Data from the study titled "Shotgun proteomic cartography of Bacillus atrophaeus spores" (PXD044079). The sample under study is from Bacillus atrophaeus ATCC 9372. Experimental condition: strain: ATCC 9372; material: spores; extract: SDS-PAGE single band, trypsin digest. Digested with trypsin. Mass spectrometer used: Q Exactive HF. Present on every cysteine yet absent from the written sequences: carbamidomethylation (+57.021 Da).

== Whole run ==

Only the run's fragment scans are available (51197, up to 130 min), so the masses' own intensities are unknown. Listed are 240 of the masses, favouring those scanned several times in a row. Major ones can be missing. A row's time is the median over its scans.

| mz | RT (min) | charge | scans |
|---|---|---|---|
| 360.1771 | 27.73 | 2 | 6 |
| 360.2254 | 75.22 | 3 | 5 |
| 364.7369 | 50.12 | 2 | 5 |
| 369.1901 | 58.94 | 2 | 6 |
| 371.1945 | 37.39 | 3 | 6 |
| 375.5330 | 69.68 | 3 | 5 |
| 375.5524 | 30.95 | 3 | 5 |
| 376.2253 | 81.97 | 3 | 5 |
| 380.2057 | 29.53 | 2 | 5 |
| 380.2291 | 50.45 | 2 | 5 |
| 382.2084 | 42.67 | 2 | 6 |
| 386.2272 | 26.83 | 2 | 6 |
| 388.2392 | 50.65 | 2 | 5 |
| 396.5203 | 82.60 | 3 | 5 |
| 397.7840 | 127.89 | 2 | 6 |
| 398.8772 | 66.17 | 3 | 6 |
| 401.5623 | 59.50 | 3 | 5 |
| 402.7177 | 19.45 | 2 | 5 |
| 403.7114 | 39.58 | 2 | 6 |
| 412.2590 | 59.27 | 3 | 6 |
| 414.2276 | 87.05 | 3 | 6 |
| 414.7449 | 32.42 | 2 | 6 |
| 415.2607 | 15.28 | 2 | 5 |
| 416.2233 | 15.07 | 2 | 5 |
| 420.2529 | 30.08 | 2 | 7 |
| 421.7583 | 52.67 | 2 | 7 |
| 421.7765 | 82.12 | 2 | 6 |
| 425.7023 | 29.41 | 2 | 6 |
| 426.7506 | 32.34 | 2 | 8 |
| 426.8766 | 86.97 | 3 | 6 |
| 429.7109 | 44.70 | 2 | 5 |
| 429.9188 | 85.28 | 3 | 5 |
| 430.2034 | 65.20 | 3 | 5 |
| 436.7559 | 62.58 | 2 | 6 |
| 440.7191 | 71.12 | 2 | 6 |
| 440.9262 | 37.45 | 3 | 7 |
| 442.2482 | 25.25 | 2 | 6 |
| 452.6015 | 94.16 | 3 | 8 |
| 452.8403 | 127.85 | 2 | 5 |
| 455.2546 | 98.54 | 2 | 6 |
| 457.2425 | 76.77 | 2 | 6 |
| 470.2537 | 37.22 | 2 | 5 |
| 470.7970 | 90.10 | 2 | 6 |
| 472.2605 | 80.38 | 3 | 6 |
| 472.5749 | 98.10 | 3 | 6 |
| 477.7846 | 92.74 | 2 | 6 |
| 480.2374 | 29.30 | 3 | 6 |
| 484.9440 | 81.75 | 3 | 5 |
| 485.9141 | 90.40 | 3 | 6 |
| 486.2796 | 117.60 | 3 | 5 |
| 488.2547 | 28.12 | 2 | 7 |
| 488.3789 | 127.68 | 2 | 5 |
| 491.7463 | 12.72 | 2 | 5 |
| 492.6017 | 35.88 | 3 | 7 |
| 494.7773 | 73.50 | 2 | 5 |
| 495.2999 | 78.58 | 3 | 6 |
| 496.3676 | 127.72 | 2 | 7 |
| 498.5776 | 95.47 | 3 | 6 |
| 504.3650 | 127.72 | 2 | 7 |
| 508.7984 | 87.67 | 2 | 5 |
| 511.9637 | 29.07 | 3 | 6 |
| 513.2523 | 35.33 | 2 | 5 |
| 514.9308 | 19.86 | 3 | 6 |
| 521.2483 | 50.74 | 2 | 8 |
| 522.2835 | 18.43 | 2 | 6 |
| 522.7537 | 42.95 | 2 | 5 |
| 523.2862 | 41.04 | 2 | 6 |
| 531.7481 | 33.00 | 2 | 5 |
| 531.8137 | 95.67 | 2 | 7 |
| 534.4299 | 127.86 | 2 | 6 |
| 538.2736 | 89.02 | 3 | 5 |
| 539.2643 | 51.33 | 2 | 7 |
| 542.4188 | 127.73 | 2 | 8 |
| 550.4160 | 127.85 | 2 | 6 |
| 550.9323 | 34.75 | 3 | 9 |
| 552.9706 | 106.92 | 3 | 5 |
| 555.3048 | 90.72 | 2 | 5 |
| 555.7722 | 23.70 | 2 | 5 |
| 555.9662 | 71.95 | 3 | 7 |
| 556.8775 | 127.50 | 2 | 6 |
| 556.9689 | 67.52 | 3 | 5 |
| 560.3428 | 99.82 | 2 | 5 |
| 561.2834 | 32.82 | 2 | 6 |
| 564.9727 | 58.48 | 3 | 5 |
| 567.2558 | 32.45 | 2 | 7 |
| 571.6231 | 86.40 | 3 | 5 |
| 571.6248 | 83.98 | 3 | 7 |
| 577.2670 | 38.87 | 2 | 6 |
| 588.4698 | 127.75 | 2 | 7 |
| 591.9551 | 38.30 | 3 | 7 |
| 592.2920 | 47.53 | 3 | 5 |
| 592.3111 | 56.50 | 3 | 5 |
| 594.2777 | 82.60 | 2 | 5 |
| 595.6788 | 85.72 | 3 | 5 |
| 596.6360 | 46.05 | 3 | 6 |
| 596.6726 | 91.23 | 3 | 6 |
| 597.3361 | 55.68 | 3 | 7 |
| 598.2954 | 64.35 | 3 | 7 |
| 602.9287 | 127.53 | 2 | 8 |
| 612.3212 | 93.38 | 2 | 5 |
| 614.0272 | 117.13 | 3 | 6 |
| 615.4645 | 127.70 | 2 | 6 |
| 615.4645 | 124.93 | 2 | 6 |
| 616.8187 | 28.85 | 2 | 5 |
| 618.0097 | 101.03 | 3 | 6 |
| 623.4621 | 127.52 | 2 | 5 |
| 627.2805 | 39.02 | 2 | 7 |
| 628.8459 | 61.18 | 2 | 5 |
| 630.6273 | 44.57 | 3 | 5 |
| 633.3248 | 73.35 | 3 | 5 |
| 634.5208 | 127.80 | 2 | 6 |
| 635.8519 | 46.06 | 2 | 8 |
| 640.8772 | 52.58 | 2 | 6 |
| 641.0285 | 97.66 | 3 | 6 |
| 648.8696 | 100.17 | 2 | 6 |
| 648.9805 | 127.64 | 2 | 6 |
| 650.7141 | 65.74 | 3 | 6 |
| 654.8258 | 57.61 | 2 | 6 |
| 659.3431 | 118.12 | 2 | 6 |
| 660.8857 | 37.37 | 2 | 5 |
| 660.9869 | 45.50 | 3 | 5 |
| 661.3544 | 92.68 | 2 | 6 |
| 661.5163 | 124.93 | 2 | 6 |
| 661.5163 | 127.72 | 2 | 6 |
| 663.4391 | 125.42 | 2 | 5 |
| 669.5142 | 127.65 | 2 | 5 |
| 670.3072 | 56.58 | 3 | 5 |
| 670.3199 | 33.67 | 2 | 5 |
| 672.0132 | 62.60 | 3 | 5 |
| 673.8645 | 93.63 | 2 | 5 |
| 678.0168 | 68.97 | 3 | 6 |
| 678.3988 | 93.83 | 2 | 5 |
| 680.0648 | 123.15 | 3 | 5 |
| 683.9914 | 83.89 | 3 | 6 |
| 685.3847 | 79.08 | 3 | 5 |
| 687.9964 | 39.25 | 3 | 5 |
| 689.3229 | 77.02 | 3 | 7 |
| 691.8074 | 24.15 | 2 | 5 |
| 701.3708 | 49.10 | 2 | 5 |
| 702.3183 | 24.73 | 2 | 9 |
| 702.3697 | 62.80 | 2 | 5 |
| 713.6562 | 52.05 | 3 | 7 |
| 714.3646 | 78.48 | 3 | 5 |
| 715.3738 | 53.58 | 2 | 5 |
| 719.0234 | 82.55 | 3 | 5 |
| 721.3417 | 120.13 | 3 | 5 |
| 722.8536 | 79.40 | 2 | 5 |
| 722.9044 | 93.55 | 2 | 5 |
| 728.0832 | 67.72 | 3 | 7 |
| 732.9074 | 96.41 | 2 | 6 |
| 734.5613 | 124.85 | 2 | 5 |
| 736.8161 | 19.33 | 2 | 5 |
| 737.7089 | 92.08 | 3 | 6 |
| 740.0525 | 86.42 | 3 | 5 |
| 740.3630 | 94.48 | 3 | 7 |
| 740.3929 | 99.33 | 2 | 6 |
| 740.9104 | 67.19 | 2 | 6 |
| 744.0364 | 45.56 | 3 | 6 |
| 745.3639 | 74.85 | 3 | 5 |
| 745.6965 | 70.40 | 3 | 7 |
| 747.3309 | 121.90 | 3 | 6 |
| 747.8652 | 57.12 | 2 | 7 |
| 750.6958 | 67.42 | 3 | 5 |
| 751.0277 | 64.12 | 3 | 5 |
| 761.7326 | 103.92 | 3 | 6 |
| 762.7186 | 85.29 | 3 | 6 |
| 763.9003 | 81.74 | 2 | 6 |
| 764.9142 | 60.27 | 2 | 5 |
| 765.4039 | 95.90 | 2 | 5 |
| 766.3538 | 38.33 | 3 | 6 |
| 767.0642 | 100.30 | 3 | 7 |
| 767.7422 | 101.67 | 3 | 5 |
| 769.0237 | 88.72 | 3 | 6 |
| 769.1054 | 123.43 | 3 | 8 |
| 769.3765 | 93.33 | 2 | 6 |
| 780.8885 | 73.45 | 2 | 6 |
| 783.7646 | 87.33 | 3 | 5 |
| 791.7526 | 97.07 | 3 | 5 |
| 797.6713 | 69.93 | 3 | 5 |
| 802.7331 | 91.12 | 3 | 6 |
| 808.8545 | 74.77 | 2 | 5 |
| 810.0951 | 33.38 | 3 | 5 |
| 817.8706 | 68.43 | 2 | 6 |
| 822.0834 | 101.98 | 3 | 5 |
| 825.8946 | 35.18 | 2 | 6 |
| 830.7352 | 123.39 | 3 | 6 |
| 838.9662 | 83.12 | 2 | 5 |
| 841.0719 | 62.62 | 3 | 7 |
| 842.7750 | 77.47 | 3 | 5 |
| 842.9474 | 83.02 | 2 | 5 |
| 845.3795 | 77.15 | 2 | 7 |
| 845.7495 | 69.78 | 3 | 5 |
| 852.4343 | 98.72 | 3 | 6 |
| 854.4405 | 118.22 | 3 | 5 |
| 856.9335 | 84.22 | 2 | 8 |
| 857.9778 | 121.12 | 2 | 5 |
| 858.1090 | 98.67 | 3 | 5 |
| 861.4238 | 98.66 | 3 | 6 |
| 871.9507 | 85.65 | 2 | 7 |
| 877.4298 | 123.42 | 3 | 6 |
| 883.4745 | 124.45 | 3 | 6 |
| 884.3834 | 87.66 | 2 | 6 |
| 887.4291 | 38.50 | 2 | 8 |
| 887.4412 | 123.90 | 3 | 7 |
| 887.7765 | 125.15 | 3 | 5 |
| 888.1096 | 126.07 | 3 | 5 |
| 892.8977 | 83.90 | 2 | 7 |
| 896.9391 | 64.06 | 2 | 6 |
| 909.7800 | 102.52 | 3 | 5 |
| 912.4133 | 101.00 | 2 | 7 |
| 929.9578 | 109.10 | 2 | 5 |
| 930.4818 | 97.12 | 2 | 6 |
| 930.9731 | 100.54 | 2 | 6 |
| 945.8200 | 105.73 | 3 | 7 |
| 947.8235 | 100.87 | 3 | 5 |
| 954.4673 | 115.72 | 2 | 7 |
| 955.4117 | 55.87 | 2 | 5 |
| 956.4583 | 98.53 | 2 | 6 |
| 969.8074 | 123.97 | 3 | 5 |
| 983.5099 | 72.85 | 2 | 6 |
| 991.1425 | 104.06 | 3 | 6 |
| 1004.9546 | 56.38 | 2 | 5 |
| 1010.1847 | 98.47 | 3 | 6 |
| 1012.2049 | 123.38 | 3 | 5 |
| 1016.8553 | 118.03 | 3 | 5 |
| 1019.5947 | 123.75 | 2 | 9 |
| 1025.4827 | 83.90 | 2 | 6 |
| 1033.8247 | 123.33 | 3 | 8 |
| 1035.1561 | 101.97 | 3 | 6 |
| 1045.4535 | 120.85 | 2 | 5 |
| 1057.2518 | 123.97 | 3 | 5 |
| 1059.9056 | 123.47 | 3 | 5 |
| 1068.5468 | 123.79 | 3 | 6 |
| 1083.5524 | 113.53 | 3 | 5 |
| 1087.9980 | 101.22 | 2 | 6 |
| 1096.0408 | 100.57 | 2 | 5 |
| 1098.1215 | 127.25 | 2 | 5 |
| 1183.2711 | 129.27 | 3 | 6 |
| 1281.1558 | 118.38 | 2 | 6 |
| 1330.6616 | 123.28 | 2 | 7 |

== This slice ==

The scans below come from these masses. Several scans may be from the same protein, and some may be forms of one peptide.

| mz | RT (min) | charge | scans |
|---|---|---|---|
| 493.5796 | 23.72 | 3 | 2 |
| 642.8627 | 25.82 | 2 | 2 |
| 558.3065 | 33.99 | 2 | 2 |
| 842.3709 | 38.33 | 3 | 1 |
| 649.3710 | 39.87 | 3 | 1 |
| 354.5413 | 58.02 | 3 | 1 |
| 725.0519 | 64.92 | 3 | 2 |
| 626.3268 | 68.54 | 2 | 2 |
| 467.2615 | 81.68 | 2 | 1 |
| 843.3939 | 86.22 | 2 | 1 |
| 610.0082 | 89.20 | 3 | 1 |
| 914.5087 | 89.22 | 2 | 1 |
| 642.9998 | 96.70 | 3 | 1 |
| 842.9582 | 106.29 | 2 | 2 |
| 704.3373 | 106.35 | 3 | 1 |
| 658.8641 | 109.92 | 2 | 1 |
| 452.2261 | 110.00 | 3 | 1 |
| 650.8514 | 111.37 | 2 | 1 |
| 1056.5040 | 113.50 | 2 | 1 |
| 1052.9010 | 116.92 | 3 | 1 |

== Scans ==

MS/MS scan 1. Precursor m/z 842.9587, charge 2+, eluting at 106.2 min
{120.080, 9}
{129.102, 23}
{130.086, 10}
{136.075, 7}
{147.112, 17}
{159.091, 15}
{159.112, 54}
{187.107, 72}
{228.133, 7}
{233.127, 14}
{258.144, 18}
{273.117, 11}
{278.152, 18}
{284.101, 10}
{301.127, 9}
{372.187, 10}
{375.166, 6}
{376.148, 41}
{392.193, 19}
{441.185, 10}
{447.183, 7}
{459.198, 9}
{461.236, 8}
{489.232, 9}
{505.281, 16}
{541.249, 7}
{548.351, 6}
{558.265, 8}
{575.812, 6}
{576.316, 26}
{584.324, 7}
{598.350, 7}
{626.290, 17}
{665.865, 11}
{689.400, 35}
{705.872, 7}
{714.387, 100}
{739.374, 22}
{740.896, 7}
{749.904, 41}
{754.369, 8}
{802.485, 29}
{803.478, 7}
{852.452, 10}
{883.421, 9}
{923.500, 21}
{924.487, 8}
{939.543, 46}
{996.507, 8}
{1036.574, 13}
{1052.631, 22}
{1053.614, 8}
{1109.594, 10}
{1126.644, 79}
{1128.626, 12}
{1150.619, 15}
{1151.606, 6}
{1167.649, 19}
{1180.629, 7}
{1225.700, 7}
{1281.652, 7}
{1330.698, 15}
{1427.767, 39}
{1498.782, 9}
Annotated peaks: 147.11 [y1 +K]; 278.15 [y2 +M]; 392.19 [y3 +N]; 505.28 [y4 +L]; 576.32 [y5 +A]; 689.40 [y6 +L]; 802.49 [y7 +I]; 939.54 [y8 +H]; 1052.63 [y9 +L]; 1167.65 [y10 +D]; 584.32 [y10^2+]; 1330.70 [y11 +Y]; 665.87 [y11^2+]; 1427.77 [y12 +P]; 714.39 [y12^2+]; 749.90 [y13^2+ +A]; 187.11 [b2 +SV]; 258.14 [b3 +A]; 883.42 [b8]; 996.51 [b9 +I]; 1109.59 [b10 +L]; 1180.63 [b11 +A]; 129.10 [y1-H2O]; 130.09 [y1-NH3]; 375.17 [y3-NH3]; 1150.62 [y10-NH3]; 575.81 [y10-NH3^2+]; 705.87 [y12-NH3^2+]; 740.90 [y13-H2O^2+]; 159.11 [a2]; 228.13 [int. LN]; 376.15 [int. PYD]; 447.18 [int. APYD]; 489.23 [int. PYDL]; 626.29 [int. PYDLH]; 739.37 [int. PYDLHI]; 136.08 [Y immonium]
Leading candidate: SVAPYDLHILALNMK
ID confidence: 0.99
Protein: Proline--tRNA ligase (proS, A0ABN3Z888)

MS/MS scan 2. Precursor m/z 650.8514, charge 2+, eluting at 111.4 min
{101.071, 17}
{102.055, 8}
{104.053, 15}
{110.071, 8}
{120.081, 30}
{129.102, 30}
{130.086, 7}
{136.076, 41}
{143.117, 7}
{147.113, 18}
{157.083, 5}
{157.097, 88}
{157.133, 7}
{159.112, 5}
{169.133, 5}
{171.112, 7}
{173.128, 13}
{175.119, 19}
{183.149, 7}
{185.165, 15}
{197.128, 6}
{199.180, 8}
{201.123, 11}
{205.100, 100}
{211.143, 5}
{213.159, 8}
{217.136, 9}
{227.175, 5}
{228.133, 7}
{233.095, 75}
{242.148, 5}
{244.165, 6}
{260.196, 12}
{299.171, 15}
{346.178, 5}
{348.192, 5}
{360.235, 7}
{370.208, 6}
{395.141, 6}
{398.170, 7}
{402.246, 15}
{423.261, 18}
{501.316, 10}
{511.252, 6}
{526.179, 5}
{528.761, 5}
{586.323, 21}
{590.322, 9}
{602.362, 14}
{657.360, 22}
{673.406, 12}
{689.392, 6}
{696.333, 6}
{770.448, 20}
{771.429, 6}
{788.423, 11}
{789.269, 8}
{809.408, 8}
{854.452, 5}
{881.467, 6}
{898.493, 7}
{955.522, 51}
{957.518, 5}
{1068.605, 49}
Annotated peaks: 147.11 [y1 +K]; 260.20 [y2 +L]; 423.26 [y3 +Y]; 586.32 [y4 +Y]; 657.36 [y5 +A]; 770.45 [y6 +L]; 898.49 [y7 +Q]; 955.52 [y8 +G]; 1068.61 [y9 +L]; 233.10 [b2 +TM]; 346.18 [b3 +L]; 129.10 [y1-H2O]; 130.09 [y1-NH3]; 881.47 [y7-NH3]; 205.10 [a2]; 143.12 [int. LG-CO]; 171.11 [int. LG]; 242.15 [int. QL]; 299.17 [int. LGQ]; 348.19 [int. LAY]; 370.21 [int. GQLA]; 398.17 [int. AYY]; 511.25 [int. LAYY]; 101.07 [Q immonium]; 104.05 [M immonium]; 136.08 [Y immonium]
Leading candidate: TMLGQLAYYLK
ID confidence: 0.99
Protein: Lipid kinase (BATR1942_00895, A0ABM5LTP7)

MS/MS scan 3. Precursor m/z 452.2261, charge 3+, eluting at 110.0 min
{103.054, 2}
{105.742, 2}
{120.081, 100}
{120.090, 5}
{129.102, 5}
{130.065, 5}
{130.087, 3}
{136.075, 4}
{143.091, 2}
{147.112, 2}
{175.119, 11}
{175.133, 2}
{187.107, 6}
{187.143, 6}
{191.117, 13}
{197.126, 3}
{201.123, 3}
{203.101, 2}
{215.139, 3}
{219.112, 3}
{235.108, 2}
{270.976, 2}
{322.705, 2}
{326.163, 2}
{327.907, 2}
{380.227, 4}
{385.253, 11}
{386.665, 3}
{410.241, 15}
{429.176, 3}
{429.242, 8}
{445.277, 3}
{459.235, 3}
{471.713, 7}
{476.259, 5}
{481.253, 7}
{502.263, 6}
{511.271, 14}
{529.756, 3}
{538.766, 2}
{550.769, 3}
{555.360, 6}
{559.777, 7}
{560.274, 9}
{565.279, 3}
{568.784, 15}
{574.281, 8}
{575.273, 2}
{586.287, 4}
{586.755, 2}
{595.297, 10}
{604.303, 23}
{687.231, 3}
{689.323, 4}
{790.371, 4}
Annotated peaks: 175.12 [y1 +R]; 385.25 [y3 +PI]; 555.36 [y5 +GL]; 511.27 [y9^2+]; 568.78 [y10^2+ +D]; 604.30 [y11^2+ +A]; 219.11 [b2 +FA]; 687.23 [b6]; 502.26 [y9-H2O^2+]; 559.78 [y10-H2O^2+]; 560.27 [y10-NH3^2+]; 595.30 [y11-H2O^2+]; 191.12 [a2]; 120.08 [F immonium]
Leading candidate: FADSDLIGLPIR with a calcium ion in place of two protons (+37.947 Da) (unlocalised)
ID confidence: 0.90
Protein: Proline--tRNA ligase (proS, A0ABN3Z888)

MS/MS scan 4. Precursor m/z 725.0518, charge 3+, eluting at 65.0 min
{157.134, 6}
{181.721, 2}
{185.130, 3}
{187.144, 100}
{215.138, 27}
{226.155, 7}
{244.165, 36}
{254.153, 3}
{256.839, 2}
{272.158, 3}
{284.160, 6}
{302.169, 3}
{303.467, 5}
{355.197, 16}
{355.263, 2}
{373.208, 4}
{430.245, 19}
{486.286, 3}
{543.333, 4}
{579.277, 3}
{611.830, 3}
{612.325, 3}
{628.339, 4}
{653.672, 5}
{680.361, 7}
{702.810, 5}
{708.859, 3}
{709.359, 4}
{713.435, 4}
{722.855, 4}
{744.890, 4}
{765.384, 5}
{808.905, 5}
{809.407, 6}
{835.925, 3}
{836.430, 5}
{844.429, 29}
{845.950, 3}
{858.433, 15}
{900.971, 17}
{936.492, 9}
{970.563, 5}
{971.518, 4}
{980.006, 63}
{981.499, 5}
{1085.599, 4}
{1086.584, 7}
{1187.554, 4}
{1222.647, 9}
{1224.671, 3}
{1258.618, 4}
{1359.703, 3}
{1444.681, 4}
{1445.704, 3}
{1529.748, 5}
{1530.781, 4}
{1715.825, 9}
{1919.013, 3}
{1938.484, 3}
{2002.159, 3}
Annotated peaks: 244.17 [y2 +PK]; 430.25 [y3 +W]; 543.33 [y4 +I]; 713.44 [y6 +GL]; 970.56 [y8 +EK]; 1085.60 [y9 +D]; 1222.65 [y10 +H]; 611.83 [y10^2+]; 1359.70 [y11 +H]; 680.36 [y11^2+]; 808.91 [y13^2+ +EQ]; 844.43 [y14^2+ +A]; 900.97 [y15^2+ +I]; 936.49 [y16^2+ +A]; 980.01 [y17^2+ +S]; 653.67 [y17^3+]; 215.14 [b2 +TL]; 302.17 [b3 +S]; 373.21 [b4 +A]; 486.29 [b5 +I]; 226.16 [y2-H2O]; 835.93 [y14-NH3^2+]; 284.16 [b3-H2O]; 355.20 [b4-H2O]; 187.14 [a2]; 157.13 [int. AI-CO]; 185.13 [int. AI]; 272.16 [int. LSA]; 809.41 [y13^2+ 13C]; 836.43 [y14-NH3^2+ 13C]
Leading candidate: TLSAIAEQHHDEKGLIWPK
ID confidence: 0.99
Protein: Proline--tRNA ligase (proS, A0ABN3Z888)

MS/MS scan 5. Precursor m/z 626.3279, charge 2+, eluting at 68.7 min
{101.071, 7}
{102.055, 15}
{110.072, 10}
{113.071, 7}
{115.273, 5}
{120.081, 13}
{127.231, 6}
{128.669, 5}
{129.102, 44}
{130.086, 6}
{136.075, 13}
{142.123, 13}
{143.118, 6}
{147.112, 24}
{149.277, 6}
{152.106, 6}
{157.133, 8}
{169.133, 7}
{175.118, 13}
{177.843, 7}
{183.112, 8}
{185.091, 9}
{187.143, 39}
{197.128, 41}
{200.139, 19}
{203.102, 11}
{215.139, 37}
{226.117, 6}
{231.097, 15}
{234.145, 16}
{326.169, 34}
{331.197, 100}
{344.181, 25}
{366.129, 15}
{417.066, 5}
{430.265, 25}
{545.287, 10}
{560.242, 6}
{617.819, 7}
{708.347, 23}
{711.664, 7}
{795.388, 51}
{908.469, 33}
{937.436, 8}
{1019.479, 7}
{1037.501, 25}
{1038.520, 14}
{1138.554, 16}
Annotated peaks: 147.11 [y1 +K]; 234.15 [y2 +S]; 331.20 [y3 +P]; 430.27 [y4 +V]; 545.29 [y5 +D]; 708.35 [y6 +Y]; 795.39 [y7 +S]; 908.47 [y8 +L]; 1037.50 [y9 +E]; 1138.55 [y10 +T]; 215.14 [b2 +LT]; 344.18 [b3 +E]; 129.10 [y1-H2O]; 130.09 [y1-NH3]; 197.13 [b2-H2O]; 326.17 [b3-H2O]; 187.14 [a2]; 617.82 [precursor-NH3^2+]; 185.09 [int. PS]; 203.10 [int. TE-CO]; 231.10 [int. TE]; 366.13 [int. SYD]; 102.06 [E immonium]; 136.08 [Y immonium]
Leading candidate: LTELSYDVPSK
ID confidence: 0.99
Protein: Lipid kinase (BATR1942_00895, A0ABM5LTP7)

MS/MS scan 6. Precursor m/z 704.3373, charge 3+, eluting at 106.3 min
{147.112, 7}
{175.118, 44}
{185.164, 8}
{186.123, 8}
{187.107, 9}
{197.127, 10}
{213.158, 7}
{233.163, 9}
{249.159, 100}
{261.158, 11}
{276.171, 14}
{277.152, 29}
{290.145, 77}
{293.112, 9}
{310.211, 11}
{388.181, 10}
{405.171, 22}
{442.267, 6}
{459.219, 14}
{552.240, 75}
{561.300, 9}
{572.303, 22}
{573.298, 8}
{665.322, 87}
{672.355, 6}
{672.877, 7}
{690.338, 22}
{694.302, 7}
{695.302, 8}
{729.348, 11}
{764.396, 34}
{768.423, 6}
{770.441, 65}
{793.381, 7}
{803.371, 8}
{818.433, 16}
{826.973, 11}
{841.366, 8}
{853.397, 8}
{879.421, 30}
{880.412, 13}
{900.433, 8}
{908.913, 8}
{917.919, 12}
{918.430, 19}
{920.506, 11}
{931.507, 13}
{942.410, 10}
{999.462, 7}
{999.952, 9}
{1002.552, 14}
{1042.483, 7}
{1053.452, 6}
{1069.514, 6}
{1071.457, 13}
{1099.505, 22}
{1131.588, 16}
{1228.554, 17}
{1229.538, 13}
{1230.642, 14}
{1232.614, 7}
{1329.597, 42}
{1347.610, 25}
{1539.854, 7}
Annotated peaks: 175.12 [y1 +R]; 290.15 [y2 +D]; 405.17 [y3 +D]; 552.24 [y4 +F]; 665.32 [y5 +L]; 764.40 [y6 +V]; 879.42 [y7 +D]; 1042.48 [y8 +Y]; 1099.51 [y9 +G]; 1228.55 [y10 +E]; 1329.60 [y11 +T]; 729.35 [y12^2+ +K]; 853.40 [y14^2+ +TF]; 917.92 [y15^2+ +E]; 999.46 [y16^2+ +Y]; 277.15 [b2 +LY]; 1069.51 [b9]; 1347.61 [b11 +YD]; 908.91 [y15-H2O^2+]; 388.18 [b3-H2O]; 249.16 [a2]; 185.16 [int. VL-CO]; 213.16 [int. VL]; 233.16 [int. LF-CO]; 261.16 [int. LF]; 276.17 [int. FK]; 293.11 [int. YE]
Leading candidate: LYETFKTEGYDVLFDDR
ID confidence: 0.99
Protein: Proline--tRNA ligase (proS, A0ABN3Z888)

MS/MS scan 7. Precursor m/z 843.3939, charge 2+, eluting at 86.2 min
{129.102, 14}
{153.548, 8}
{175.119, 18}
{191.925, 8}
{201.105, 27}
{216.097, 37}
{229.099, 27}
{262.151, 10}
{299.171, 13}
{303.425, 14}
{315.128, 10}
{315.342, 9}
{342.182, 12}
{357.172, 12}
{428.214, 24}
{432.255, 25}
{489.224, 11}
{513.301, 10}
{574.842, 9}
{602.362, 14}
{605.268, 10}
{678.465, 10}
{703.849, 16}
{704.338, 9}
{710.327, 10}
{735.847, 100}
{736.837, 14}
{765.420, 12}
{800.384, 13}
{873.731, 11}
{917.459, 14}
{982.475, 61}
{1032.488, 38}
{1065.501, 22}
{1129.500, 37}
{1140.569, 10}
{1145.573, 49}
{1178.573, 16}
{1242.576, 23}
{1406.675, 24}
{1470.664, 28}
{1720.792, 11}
Annotated peaks: 175.12 [y1 +R]; 262.15 [y2 +S]; 432.26 [y4 +GI]; 602.36 [y6 +GI]; 765.42 [y7 +Y]; 982.48 [y9 +GC]; 1129.50 [y10 +M[Oxidation]]; 1242.58 [y11 +L]; 1470.66 [y13 +PM]; 735.85 [y13^2+]; 216.10 [b2 +SQ]; 703.85 [y13-CH4SO^2+]; 201.11 [int. PM-CO]; 229.10 [int. PM]; 342.18 [int. PML]
Leading candidate: SQPMLM[Oxidation]GCYGIGISR
ID confidence: 0.99
Protein: Proline--tRNA ligase (proS, A0ABN3Z888)

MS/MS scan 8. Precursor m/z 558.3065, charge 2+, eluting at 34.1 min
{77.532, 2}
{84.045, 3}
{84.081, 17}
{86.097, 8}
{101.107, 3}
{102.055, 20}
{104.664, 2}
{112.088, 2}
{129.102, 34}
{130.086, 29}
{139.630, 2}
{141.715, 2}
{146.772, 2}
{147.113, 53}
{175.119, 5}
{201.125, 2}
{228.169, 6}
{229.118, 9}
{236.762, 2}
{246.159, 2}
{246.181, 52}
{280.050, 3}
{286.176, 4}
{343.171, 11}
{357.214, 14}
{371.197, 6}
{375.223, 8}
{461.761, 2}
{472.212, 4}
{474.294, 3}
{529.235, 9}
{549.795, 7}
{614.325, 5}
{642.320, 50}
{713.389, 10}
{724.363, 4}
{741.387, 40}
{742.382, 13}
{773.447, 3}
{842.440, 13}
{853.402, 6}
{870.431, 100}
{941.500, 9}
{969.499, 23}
Annotated peaks: 147.11 [y1 +K]; 246.18 [y2 +V]; 375.22 [y3 +E]; 474.29 [y4 +V]; 773.45 [y7 +EGI]; 343.17 [b3 +RAD]; 472.21 [b4 +E]; 529.24 [b5 +G]; 642.32 [b6 +I]; 741.39 [b7 +V]; 371.20 [b7^2+]; 870.43 [b8 +E]; 969.50 [b9 +V]; 129.10 [y1-H2O]; 130.09 [y1-NH3]; 228.17 [y2-H2O]; 357.21 [y3-H2O]; 941.50 [y9-H2O]; 724.36 [b7-NH3]; 853.40 [b8-NH3]; 614.33 [a6]; 713.39 [a7]; 842.44 [a8]; 549.80 [precursor-NH3^2+]; 201.13 [int. VE-CO]; 229.12 [int. VE]; 84.05 [E-H2O immonium]; 84.08 [K-NH3 immonium]; 86.10 [L/I immonium]; 101.11 [K immonium]; 102.06 [E immonium]; 112.09 [R-NH3 immonium]
Leading candidate: RADEGIVEVK
ID confidence: 0.99
Protein: Proline--tRNA ligase (proS, A0ABN3Z888)

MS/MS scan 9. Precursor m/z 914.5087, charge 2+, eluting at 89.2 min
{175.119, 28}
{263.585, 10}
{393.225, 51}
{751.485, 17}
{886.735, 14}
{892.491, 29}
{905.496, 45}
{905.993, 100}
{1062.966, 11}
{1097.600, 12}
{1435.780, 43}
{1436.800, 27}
Annotated peaks: 175.12 [y1 +R]; 393.23 [y3 +FA]; 751.49 [b7]; 1435.78 [b14]; 905.50 [precursor-H2O^2+]; 905.99 [precursor-NH3^2+]
Leading candidate: RPTLGIIPVGTTNDFAR
ID confidence: 0.60
Protein: Lipid kinase (BATR1942_00895, A0ABM5LTP7), if the peptide is right

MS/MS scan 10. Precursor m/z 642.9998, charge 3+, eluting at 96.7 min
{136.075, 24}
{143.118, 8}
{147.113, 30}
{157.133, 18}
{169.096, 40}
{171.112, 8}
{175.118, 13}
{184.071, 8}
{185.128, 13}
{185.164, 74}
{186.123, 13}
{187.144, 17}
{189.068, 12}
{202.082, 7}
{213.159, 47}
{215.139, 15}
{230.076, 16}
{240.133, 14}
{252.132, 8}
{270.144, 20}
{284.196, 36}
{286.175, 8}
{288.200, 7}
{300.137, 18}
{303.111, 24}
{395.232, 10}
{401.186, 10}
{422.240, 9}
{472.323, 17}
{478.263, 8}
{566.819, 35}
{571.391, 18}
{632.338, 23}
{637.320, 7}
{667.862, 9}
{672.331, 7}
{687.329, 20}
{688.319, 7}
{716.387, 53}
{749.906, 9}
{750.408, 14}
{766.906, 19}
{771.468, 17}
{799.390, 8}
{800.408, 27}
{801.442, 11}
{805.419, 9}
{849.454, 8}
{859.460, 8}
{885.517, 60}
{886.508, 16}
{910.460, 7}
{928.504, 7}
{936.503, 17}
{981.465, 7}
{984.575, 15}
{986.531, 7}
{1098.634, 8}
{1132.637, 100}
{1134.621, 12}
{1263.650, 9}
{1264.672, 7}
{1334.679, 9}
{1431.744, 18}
Annotated peaks: 147.11 [y1 +K]; 395.23 [y3 +TF]; 687.33 [y5 +YE]; 800.41 [y6 +L]; 928.50 [y7 +K]; 749.91 [y12^2+]; 849.45 [y14^2+ +AQ]; 230.08 [b2 +ND]; 799.39 [b7]; 805.42 [y13-NH3^2+]; 981.47 [b9-H2O]; 202.08 [a2]; 637.32 [precursor-NH3^3+]; 136.08 [Y immonium]; 750.41 [y12^2+ 13C]
Leading candidate: NDAQKELAEKLYETFK
ID confidence: 0.99
Protein: Proline--tRNA ligase (proS, A0ABN3Z888)
Probable second peptide in the scan: GMNVNEAVALIR (2+), giving 175.12 [y1]; 189.07 [b2]; 288.20 [y2]; 303.11 [b3]; 472.32 [y4]; 571.39 [y5]; 771.47 [y7]; 984.58 [y9]

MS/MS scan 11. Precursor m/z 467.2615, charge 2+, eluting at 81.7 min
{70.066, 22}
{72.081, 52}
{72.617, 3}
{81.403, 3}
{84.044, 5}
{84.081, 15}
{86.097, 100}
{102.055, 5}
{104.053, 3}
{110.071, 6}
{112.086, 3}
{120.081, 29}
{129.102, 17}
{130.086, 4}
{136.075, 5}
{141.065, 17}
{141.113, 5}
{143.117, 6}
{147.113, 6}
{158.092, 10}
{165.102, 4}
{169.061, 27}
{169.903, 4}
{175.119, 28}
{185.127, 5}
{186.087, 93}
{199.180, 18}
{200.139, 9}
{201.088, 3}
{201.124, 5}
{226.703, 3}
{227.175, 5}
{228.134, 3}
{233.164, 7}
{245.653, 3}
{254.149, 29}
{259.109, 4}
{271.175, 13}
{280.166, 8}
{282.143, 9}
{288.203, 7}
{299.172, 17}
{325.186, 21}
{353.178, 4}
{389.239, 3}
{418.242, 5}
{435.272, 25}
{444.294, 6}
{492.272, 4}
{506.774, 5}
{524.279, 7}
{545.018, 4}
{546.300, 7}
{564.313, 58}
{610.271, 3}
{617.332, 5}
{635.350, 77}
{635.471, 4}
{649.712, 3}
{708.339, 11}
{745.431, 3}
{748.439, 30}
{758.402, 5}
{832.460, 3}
Annotated peaks: 175.12 [y1 +R]; 288.20 [y2 +I]; 435.27 [y3 +F]; 564.31 [y4 +E]; 635.35 [y5 +A]; 748.44 [y6 +L]; 186.09 [b2 +AN]; 299.17 [b3 +L]; 418.24 [y3-NH3]; 546.30 [y4-H2O]; 617.33 [y5-H2O]; 169.06 [b2-NH3]; 282.14 [b3-NH3]; 353.18 [b4-NH3]; 158.09 [a2]; 271.18 [a3]; 185.13 [int. LA]; 200.14 [int. NL-CO]; 201.09 [int. AE]; 228.13 [int. NL]; 84.04 [E-H2O immonium]; 86.10 [L/I immonium]; 102.06 [E immonium]; 112.09 [R-NH3 immonium]; 120.08 [F immonium]
Leading candidate: ANLAEFIR
ID confidence: 0.99
Protein: Lipid kinase (BATR1942_00895, A0ABM5LTP7)

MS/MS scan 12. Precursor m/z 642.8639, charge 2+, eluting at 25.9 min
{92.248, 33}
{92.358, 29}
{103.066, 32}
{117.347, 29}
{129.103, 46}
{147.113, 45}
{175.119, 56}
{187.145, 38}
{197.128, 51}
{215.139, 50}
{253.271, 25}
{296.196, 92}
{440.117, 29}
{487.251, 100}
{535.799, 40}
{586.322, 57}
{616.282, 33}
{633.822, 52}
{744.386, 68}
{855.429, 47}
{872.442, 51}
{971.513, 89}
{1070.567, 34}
Annotated peaks: 147.11 [y1 +K]; 487.25 [y4 +PNE]; 616.28 [y5 +E]; 744.39 [y6 +K]; 872.44 [y7 +Q]; 971.51 [y8 +V]; 1070.57 [y9 +V]; 535.80 [y9^2+]; 586.32 [y10^2+ +T]; 215.14 [b2 +LT]; 129.10 [y1-H2O]; 855.43 [y7-NH3]; 197.13 [b2-H2O]; 296.20 [b3-H2O]; 187.15 [a2]
Leading candidate: LTVVQKEPNEK
ID confidence: 0.99
Protein: YrbG (BATR1942_11570, A0ABM5LZH8)

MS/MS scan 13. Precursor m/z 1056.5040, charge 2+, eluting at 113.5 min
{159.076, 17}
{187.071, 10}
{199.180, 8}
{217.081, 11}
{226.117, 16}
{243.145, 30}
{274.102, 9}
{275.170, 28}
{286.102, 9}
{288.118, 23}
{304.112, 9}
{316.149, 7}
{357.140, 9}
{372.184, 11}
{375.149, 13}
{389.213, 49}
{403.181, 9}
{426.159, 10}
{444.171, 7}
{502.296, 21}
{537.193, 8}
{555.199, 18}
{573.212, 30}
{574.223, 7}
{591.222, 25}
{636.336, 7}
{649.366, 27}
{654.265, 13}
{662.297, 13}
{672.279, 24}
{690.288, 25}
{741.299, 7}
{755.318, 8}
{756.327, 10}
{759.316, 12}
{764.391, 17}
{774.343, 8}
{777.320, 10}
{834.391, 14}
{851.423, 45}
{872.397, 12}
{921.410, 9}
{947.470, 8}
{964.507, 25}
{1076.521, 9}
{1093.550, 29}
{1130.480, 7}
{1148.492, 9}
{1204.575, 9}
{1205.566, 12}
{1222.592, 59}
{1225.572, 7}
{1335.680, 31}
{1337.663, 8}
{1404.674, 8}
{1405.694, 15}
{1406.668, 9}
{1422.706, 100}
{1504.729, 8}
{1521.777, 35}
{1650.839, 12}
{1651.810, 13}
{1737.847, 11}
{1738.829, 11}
Annotated peaks: 275.17 [y2 +KQ]; 389.21 [y3 +N]; 502.30 [y4 +I]; 649.37 [y5 +F]; 764.39 [y6 +D]; 851.42 [y7 +S]; 964.51 [y8 +L]; 1093.55 [y9 +E]; 1222.59 [y10 +E]; 1335.68 [y11 +I]; 1422.71 [y12 +S]; 1521.78 [y13 +V]; 1737.85 [y15 +SE]; 159.08 [b2 +TG]; 288.12 [b3 +E]; 375.15 [b4 +S]; 591.22 [b6 +SE]; 690.29 [b7 +V]; 777.32 [b8 +S]; 1148.49 [b11 +IEE]; 372.18 [y3-NH3]; 834.39 [y7-NH3]; 1076.52 [y9-NH3]; 1204.58 [y10-H2O]; 1205.57 [y10-NH3]; 357.14 [b4-H2O]; 444.17 [b5-H2O]; 573.21 [b6-H2O]; 672.28 [b7-H2O]; 759.32 [b8-H2O]; 872.40 [b9-H2O]; 1130.48 [b11-H2O]; 662.30 [a7]; 187.07 [int. GE]; 217.08 [int. ES]; 243.15 [int. NK]; 274.10 [int. GES]; 286.10 [int. ESS-H2O]; 304.11 [int. ESS]; 316.15 [int. SEV]; 403.18 [int. SSEV]
Leading candidate: TGESSEVSIEELSDFINKQ
ID confidence: 0.99
Protein: Proline--tRNA ligase (proS, A0ABN3Z888)

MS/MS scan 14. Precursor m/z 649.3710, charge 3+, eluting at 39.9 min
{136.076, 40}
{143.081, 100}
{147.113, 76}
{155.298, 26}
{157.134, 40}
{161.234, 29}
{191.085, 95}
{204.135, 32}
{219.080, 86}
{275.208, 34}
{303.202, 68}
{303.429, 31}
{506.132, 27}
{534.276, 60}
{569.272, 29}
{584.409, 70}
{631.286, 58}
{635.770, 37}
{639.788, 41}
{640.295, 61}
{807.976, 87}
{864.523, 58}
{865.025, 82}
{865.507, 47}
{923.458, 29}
Annotated peaks: nothing assigned
Leading candidate: none found

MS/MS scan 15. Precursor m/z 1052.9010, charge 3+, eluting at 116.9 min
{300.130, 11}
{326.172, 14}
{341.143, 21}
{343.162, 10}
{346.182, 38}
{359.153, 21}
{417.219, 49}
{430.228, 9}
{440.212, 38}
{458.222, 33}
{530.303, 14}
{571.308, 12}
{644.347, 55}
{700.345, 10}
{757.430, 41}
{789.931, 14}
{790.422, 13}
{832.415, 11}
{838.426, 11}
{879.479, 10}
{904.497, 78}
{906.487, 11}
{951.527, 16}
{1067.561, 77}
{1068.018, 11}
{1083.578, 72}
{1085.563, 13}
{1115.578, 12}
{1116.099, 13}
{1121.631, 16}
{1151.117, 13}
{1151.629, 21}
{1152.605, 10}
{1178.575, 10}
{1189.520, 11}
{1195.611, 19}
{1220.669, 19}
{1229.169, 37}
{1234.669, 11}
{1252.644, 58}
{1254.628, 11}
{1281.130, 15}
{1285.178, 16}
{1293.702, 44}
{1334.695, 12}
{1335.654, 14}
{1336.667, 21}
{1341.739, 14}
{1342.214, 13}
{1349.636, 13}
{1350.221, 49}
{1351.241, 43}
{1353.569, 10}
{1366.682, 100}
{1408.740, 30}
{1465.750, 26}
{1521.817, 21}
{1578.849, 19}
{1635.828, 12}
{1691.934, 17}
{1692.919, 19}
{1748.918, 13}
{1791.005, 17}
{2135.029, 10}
Annotated peaks: 346.18 [y4]; 417.22 [y5 +A]; 530.30 [y6 +I]; 644.35 [y7 +N]; 757.43 [y8 +I]; 904.50 [y9 +F]; 1067.56 [y10 +Y]; 1195.61 [y11 +Q]; 1252.64 [y12 +G]; 1366.68 [y13 +N]; 1465.75 [y14 +V]; 1635.83 [y16 +GL]; 1748.92 [y17 +I]; 1151.12 [y22^2+]; 1229.17 [y24^2+ +GV]; 1350.22 [y26^2+ +IE]; 359.15 [b4]; 458.22 [b5 +V]; 571.31 [b6 +I]; 700.35 [b7 +E]; 1083.58 [b11]; 1293.70 [b13 +PI]; 1408.74 [b14 +D]; 1521.82 [b15 +I]; 1578.85 [b16 +G]; 789.93 [b16^2+]; 1691.93 [b17 +L]; 1791.01 [b18 +V]; 1178.58 [y11-NH3]; 1349.64 [y13-NH3]; 1220.67 [y24-NH3^2+]; 1285.18 [y25-NH3^2+]; 1341.74 [y26-NH3^2+]; 341.14 [b4-H2O]; 440.21 [b5-H2O]; 838.43 [b9-H2O]; 430.23 [a5]; 300.13 [int. NGQ]; 326.17 [int. PID]
Leading candidate: AADTVIEGVARPIDIGLVNGQYFINIAGGGR
ID confidence: 0.99
Protein: Lipid kinase (BATR1942_00895, A0ABM5LTP7)

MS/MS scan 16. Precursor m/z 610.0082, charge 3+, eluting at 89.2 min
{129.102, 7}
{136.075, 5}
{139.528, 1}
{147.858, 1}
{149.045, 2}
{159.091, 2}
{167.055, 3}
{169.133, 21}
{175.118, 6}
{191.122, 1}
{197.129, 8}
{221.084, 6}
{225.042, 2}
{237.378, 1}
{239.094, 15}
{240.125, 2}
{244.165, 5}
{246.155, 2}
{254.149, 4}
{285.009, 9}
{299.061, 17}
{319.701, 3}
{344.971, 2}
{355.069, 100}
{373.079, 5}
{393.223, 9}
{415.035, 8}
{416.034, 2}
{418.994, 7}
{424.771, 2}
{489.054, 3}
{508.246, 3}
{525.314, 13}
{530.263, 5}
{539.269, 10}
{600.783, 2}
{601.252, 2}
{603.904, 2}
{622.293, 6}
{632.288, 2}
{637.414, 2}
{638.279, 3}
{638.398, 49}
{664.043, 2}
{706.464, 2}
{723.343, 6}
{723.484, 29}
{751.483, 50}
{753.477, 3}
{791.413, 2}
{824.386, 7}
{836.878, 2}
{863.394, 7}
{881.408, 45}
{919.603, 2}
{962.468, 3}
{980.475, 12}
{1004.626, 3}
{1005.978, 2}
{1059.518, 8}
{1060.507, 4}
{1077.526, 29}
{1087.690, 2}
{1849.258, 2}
Annotated peaks: 175.12 [y1 +R]; 246.16 [y2 +A]; 393.22 [y3 +F]; 508.25 [y4 +D]; 622.29 [y5 +N]; 723.34 [y6 +T]; 824.39 [y7 +T]; 881.41 [y8 +G]; 980.48 [y9 +V]; 1077.53 [y10 +P]; 539.27 [y10^2+]; 525.31 [b5]; 638.40 [b6 +I]; 319.70 [b6^2+]; 751.48 [b7 +I]; 424.77 [b8^2+ +P]; 1004.63 [b10 +VG]; 863.39 [y8-H2O]; 962.47 [y9-H2O]; 1059.52 [y10-H2O]; 1060.51 [y10-NH3]; 530.26 [y10-H2O^2+]; 723.48 [a7]; 169.13 [int. PV-CO]; 197.13 [int. PV]; 254.15 [int. PVG]
Leading candidate: RPTLGIIPVGTTNDFAR
ID confidence: 0.99
Protein: Lipid kinase (BATR1942_00895, A0ABM5LTP7)

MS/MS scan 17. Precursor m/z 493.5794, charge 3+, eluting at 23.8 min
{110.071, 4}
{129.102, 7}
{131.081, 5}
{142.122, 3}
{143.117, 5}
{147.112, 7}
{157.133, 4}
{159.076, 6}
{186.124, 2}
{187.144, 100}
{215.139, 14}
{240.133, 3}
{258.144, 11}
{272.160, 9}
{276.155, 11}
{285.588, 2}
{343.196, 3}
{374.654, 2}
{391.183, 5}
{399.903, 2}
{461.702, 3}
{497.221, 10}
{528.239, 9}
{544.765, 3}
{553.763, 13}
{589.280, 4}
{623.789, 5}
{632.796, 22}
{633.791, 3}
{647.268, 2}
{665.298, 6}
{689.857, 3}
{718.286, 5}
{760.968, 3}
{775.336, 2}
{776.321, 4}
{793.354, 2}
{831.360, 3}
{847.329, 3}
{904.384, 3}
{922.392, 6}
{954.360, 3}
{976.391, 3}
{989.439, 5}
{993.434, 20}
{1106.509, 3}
Against scan 4, this peptide measures about 694.42 Da lighter. The peaks in common include scan 4's b2. Moved by the same mass, divided by the ion's charge: scan 4's y9 to 391.18 (y3 here), y10 to 528.24 (y4 here), y11 to 665.30 (y5 here), y13^2+ to 461.70 (y7^2+ here), y14^2+ to 497.22 (y8^2+ here).
Annotated peaks: 147.11 [y1 +K]; 276.16 [y2 +E]; 391.18 [y3 +D]; 528.24 [y4 +H]; 665.30 [y5 +H]; 793.35 [y6 +Q]; 922.39 [y7 +E]; 461.70 [y7^2+]; 993.43 [y8 +A]; 497.22 [y8^2+]; 1106.51 [y9 +I]; 553.76 [y9^2+]; 589.28 [y10^2+ +A]; 632.80 [y11^2+ +S]; 215.14 [b2 +TL]; 129.10 [y1-H2O]; 258.14 [y2-H2O]; 904.38 [y7-H2O]; 623.79 [y11-H2O^2+]; 187.14 [a2]; 131.08 [int. SA-CO]; 159.08 [int. SA]; 272.16 [int. LSA]; 343.20 [int. SAIA]; 110.07 [H immonium]
Leading candidate: TLSAIAEQHHDEK
ID confidence: 0.99
Protein: Proline--tRNA ligase (proS, A0ABN3Z888)

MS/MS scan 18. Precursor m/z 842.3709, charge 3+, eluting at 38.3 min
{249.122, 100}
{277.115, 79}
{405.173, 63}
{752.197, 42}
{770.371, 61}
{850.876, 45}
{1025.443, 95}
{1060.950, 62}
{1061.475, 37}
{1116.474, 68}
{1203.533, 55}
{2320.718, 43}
Annotated peaks: 770.37 [y8]; 1203.53 [y12]; 850.88 [y17^2+]; 1025.44 [y20^2+ +GYE]; 1060.95 [y21^2+ +A]; 277.12 [b2 +FE]; 405.17 [b3 +Q]; 1116.47 [y22-NH3^2+]; 249.12 [a2]
Leading candidate: FEQAGYETSTHATTCAGDATHAAK
ID confidence: 0.90
Protein: Lipid kinase (BATR1942_00895, A0ABM5LTP7)

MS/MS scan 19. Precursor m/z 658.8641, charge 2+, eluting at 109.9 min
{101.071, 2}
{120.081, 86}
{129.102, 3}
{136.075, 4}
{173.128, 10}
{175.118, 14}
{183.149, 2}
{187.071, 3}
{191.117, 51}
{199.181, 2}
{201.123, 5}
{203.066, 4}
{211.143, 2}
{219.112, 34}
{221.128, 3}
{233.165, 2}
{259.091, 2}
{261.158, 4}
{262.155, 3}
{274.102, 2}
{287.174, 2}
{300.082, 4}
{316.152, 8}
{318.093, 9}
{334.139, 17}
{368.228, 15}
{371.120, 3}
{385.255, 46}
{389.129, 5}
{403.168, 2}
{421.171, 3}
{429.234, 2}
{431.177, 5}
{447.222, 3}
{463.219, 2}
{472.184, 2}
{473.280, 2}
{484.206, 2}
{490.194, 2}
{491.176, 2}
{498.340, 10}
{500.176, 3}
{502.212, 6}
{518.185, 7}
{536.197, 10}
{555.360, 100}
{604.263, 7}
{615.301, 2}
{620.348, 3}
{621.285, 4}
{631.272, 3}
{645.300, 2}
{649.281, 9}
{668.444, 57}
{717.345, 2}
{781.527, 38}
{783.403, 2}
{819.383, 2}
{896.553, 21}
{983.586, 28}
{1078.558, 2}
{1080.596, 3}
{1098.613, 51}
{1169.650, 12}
Against scan 3, the neutral mass is about 37.94 Da lighter. Shared peaks include that scan's b2, y1, y3 and y5. Shifted by that mass: scan 3's b6 to 649.28.
Annotated peaks: 175.12 [y1 +R]; 385.26 [y3 +PI]; 498.34 [y4 +L]; 555.36 [y5 +G]; 668.44 [y6 +I]; 781.53 [y7 +L]; 896.55 [y8 +D]; 983.59 [y9 +S]; 1098.61 [y10 +D]; 1169.65 [y11 +A]; 219.11 [b2 +FA]; 334.14 [b3 +D]; 421.17 [b4 +S]; 536.20 [b5 +D]; 649.28 [b6 +L]; 819.38 [b8 +IG]; 368.23 [y3-NH3]; 1080.60 [y10-H2O]; 518.19 [b5-H2O]; 631.27 [b6-H2O]; 191.12 [a2]; 621.29 [a6]; 183.15 [int. LP-CO]; 187.07 [int. AD]; 203.07 [int. DS]; 211.14 [int. LP]; 274.10 [int. ADS]; 300.08 [int. DSD-H2O]; 316.15 [int. SDL]; 318.09 [int. DSD]; 389.13 [int. ADSD]; 429.23 [int. SDLI]; 431.18 [int. DSDL]; 120.08 [F immonium]
Leading candidate: FADSDLIGLPIR
ID confidence: 0.99
Protein: Proline--tRNA ligase (proS, A0ABN3Z888)

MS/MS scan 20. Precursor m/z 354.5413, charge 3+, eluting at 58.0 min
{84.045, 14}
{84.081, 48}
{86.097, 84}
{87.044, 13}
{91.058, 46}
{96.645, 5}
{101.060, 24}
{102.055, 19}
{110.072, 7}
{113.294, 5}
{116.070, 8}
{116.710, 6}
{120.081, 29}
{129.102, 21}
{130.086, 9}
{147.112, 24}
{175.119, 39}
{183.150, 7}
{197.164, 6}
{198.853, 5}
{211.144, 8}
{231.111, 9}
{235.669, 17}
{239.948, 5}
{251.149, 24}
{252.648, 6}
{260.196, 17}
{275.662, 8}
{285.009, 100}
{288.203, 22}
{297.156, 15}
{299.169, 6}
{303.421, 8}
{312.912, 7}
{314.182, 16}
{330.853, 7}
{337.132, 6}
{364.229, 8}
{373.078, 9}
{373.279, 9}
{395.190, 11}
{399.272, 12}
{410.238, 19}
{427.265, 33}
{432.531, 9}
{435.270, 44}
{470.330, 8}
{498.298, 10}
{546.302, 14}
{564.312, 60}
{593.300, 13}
Against scan 11, this peptide measures about 128.09 Da heavier. Shared peaks include that scan's y1, y2, y3 and y4. Moved by the same mass: that scan's b2 to 314.18 (b3 here), b3 to 427.27 (b4 here).
Annotated peaks: 175.12 [y1 +R]; 288.20 [y2 +I]; 435.27 [y3 +F]; 564.31 [y4 +E]; 314.18 [b3 +KAN]; 427.27 [b4 +L]; 498.30 [b5 +A]; 546.30 [y4-H2O]; 297.16 [b3-NH3]; 410.24 [b4-NH3]; 399.27 [a4]; 299.17 [int. ANL]; 84.05 [E-H2O immonium]; 84.08 [K-NH3 immonium]; 86.10 [L/I immonium]; 102.06 [E immonium]; 120.08 [F immonium]
Leading candidate: KANLAEFIR
ID confidence: 0.99
Protein: Lipid kinase (BATR1942_00895, A0ABM5LTP7)

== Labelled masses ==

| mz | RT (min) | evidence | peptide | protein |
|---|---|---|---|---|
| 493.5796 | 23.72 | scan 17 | TLSAIAEQHHDEK | proS |
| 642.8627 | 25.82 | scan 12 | LTVVQKEPNEK | YrbG (A0ABM5LZH8) |
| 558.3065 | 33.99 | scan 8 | RADEGIVEVK | proS |
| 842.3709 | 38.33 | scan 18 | FEQAGYETSTHATTCAGDATHAAK | Lipid kinase (A0ABM5LTP7) |
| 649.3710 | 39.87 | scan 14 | unknown | - |
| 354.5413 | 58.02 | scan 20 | KANLAEFIR | Lipid kinase (A0ABM5LTP7) |
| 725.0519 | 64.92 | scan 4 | TLSAIAEQHHDEKGLIWPK | proS |
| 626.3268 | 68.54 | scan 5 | LTELSYDVPSK | Lipid kinase (A0ABM5LTP7) |
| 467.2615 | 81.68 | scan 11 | ANLAEFIR | Lipid kinase (A0ABM5LTP7) |
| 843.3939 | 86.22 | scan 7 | SQPMLM[Oxidation]GCYGIGISR | proS |
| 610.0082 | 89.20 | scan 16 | RPTLGIIPVGTTNDFAR | Lipid kinase (A0ABM5LTP7) |
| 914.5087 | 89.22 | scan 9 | RPTLGIIPVGTTNDFAR (uncertain) | Lipid kinase (A0ABM5LTP7), if the peptide is right |
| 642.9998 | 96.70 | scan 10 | NDAQKELAEKLYETFK | proS |
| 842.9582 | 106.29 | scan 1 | SVAPYDLHILALNMK | proS |
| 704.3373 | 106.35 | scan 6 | LYETFKTEGYDVLFDDR | proS |
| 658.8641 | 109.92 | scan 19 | FADSDLIGLPIR | proS |
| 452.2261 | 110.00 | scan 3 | FADSDLIGLPIR with a calcium ion in place of two protons (+37.947 Da); the site is not settled | proS |
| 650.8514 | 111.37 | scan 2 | TMLGQLAYYLK | Lipid kinase (A0ABM5LTP7) |
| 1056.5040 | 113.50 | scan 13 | TGESSEVSIEELSDFINKQ | proS |
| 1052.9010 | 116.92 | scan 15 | AADTVIEGVARPIDIGLVNGQYFINIAGGGR | Lipid kinase (A0ABM5LTP7) |

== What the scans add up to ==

- Scans 1, 3, 4, 6, 7, 8, 10, 13, 17 and 19: 9 peptides of Proline--tRNA ligase (proS, A0ABN3Z888). These scans cover residues 433-508, 516-527, 533-542 and 546-564 of its 564 residues.
- Scans 2, 5, 11, 15, 16, 18 and 20: 7 peptides of Lipid kinase (BATR1942_00895, A0ABM5LTP7). These scans cover residues 28-51, 83-99, 111-152, 155-165 and 226-234 of its 303 residues. Scan 9 may belong here too.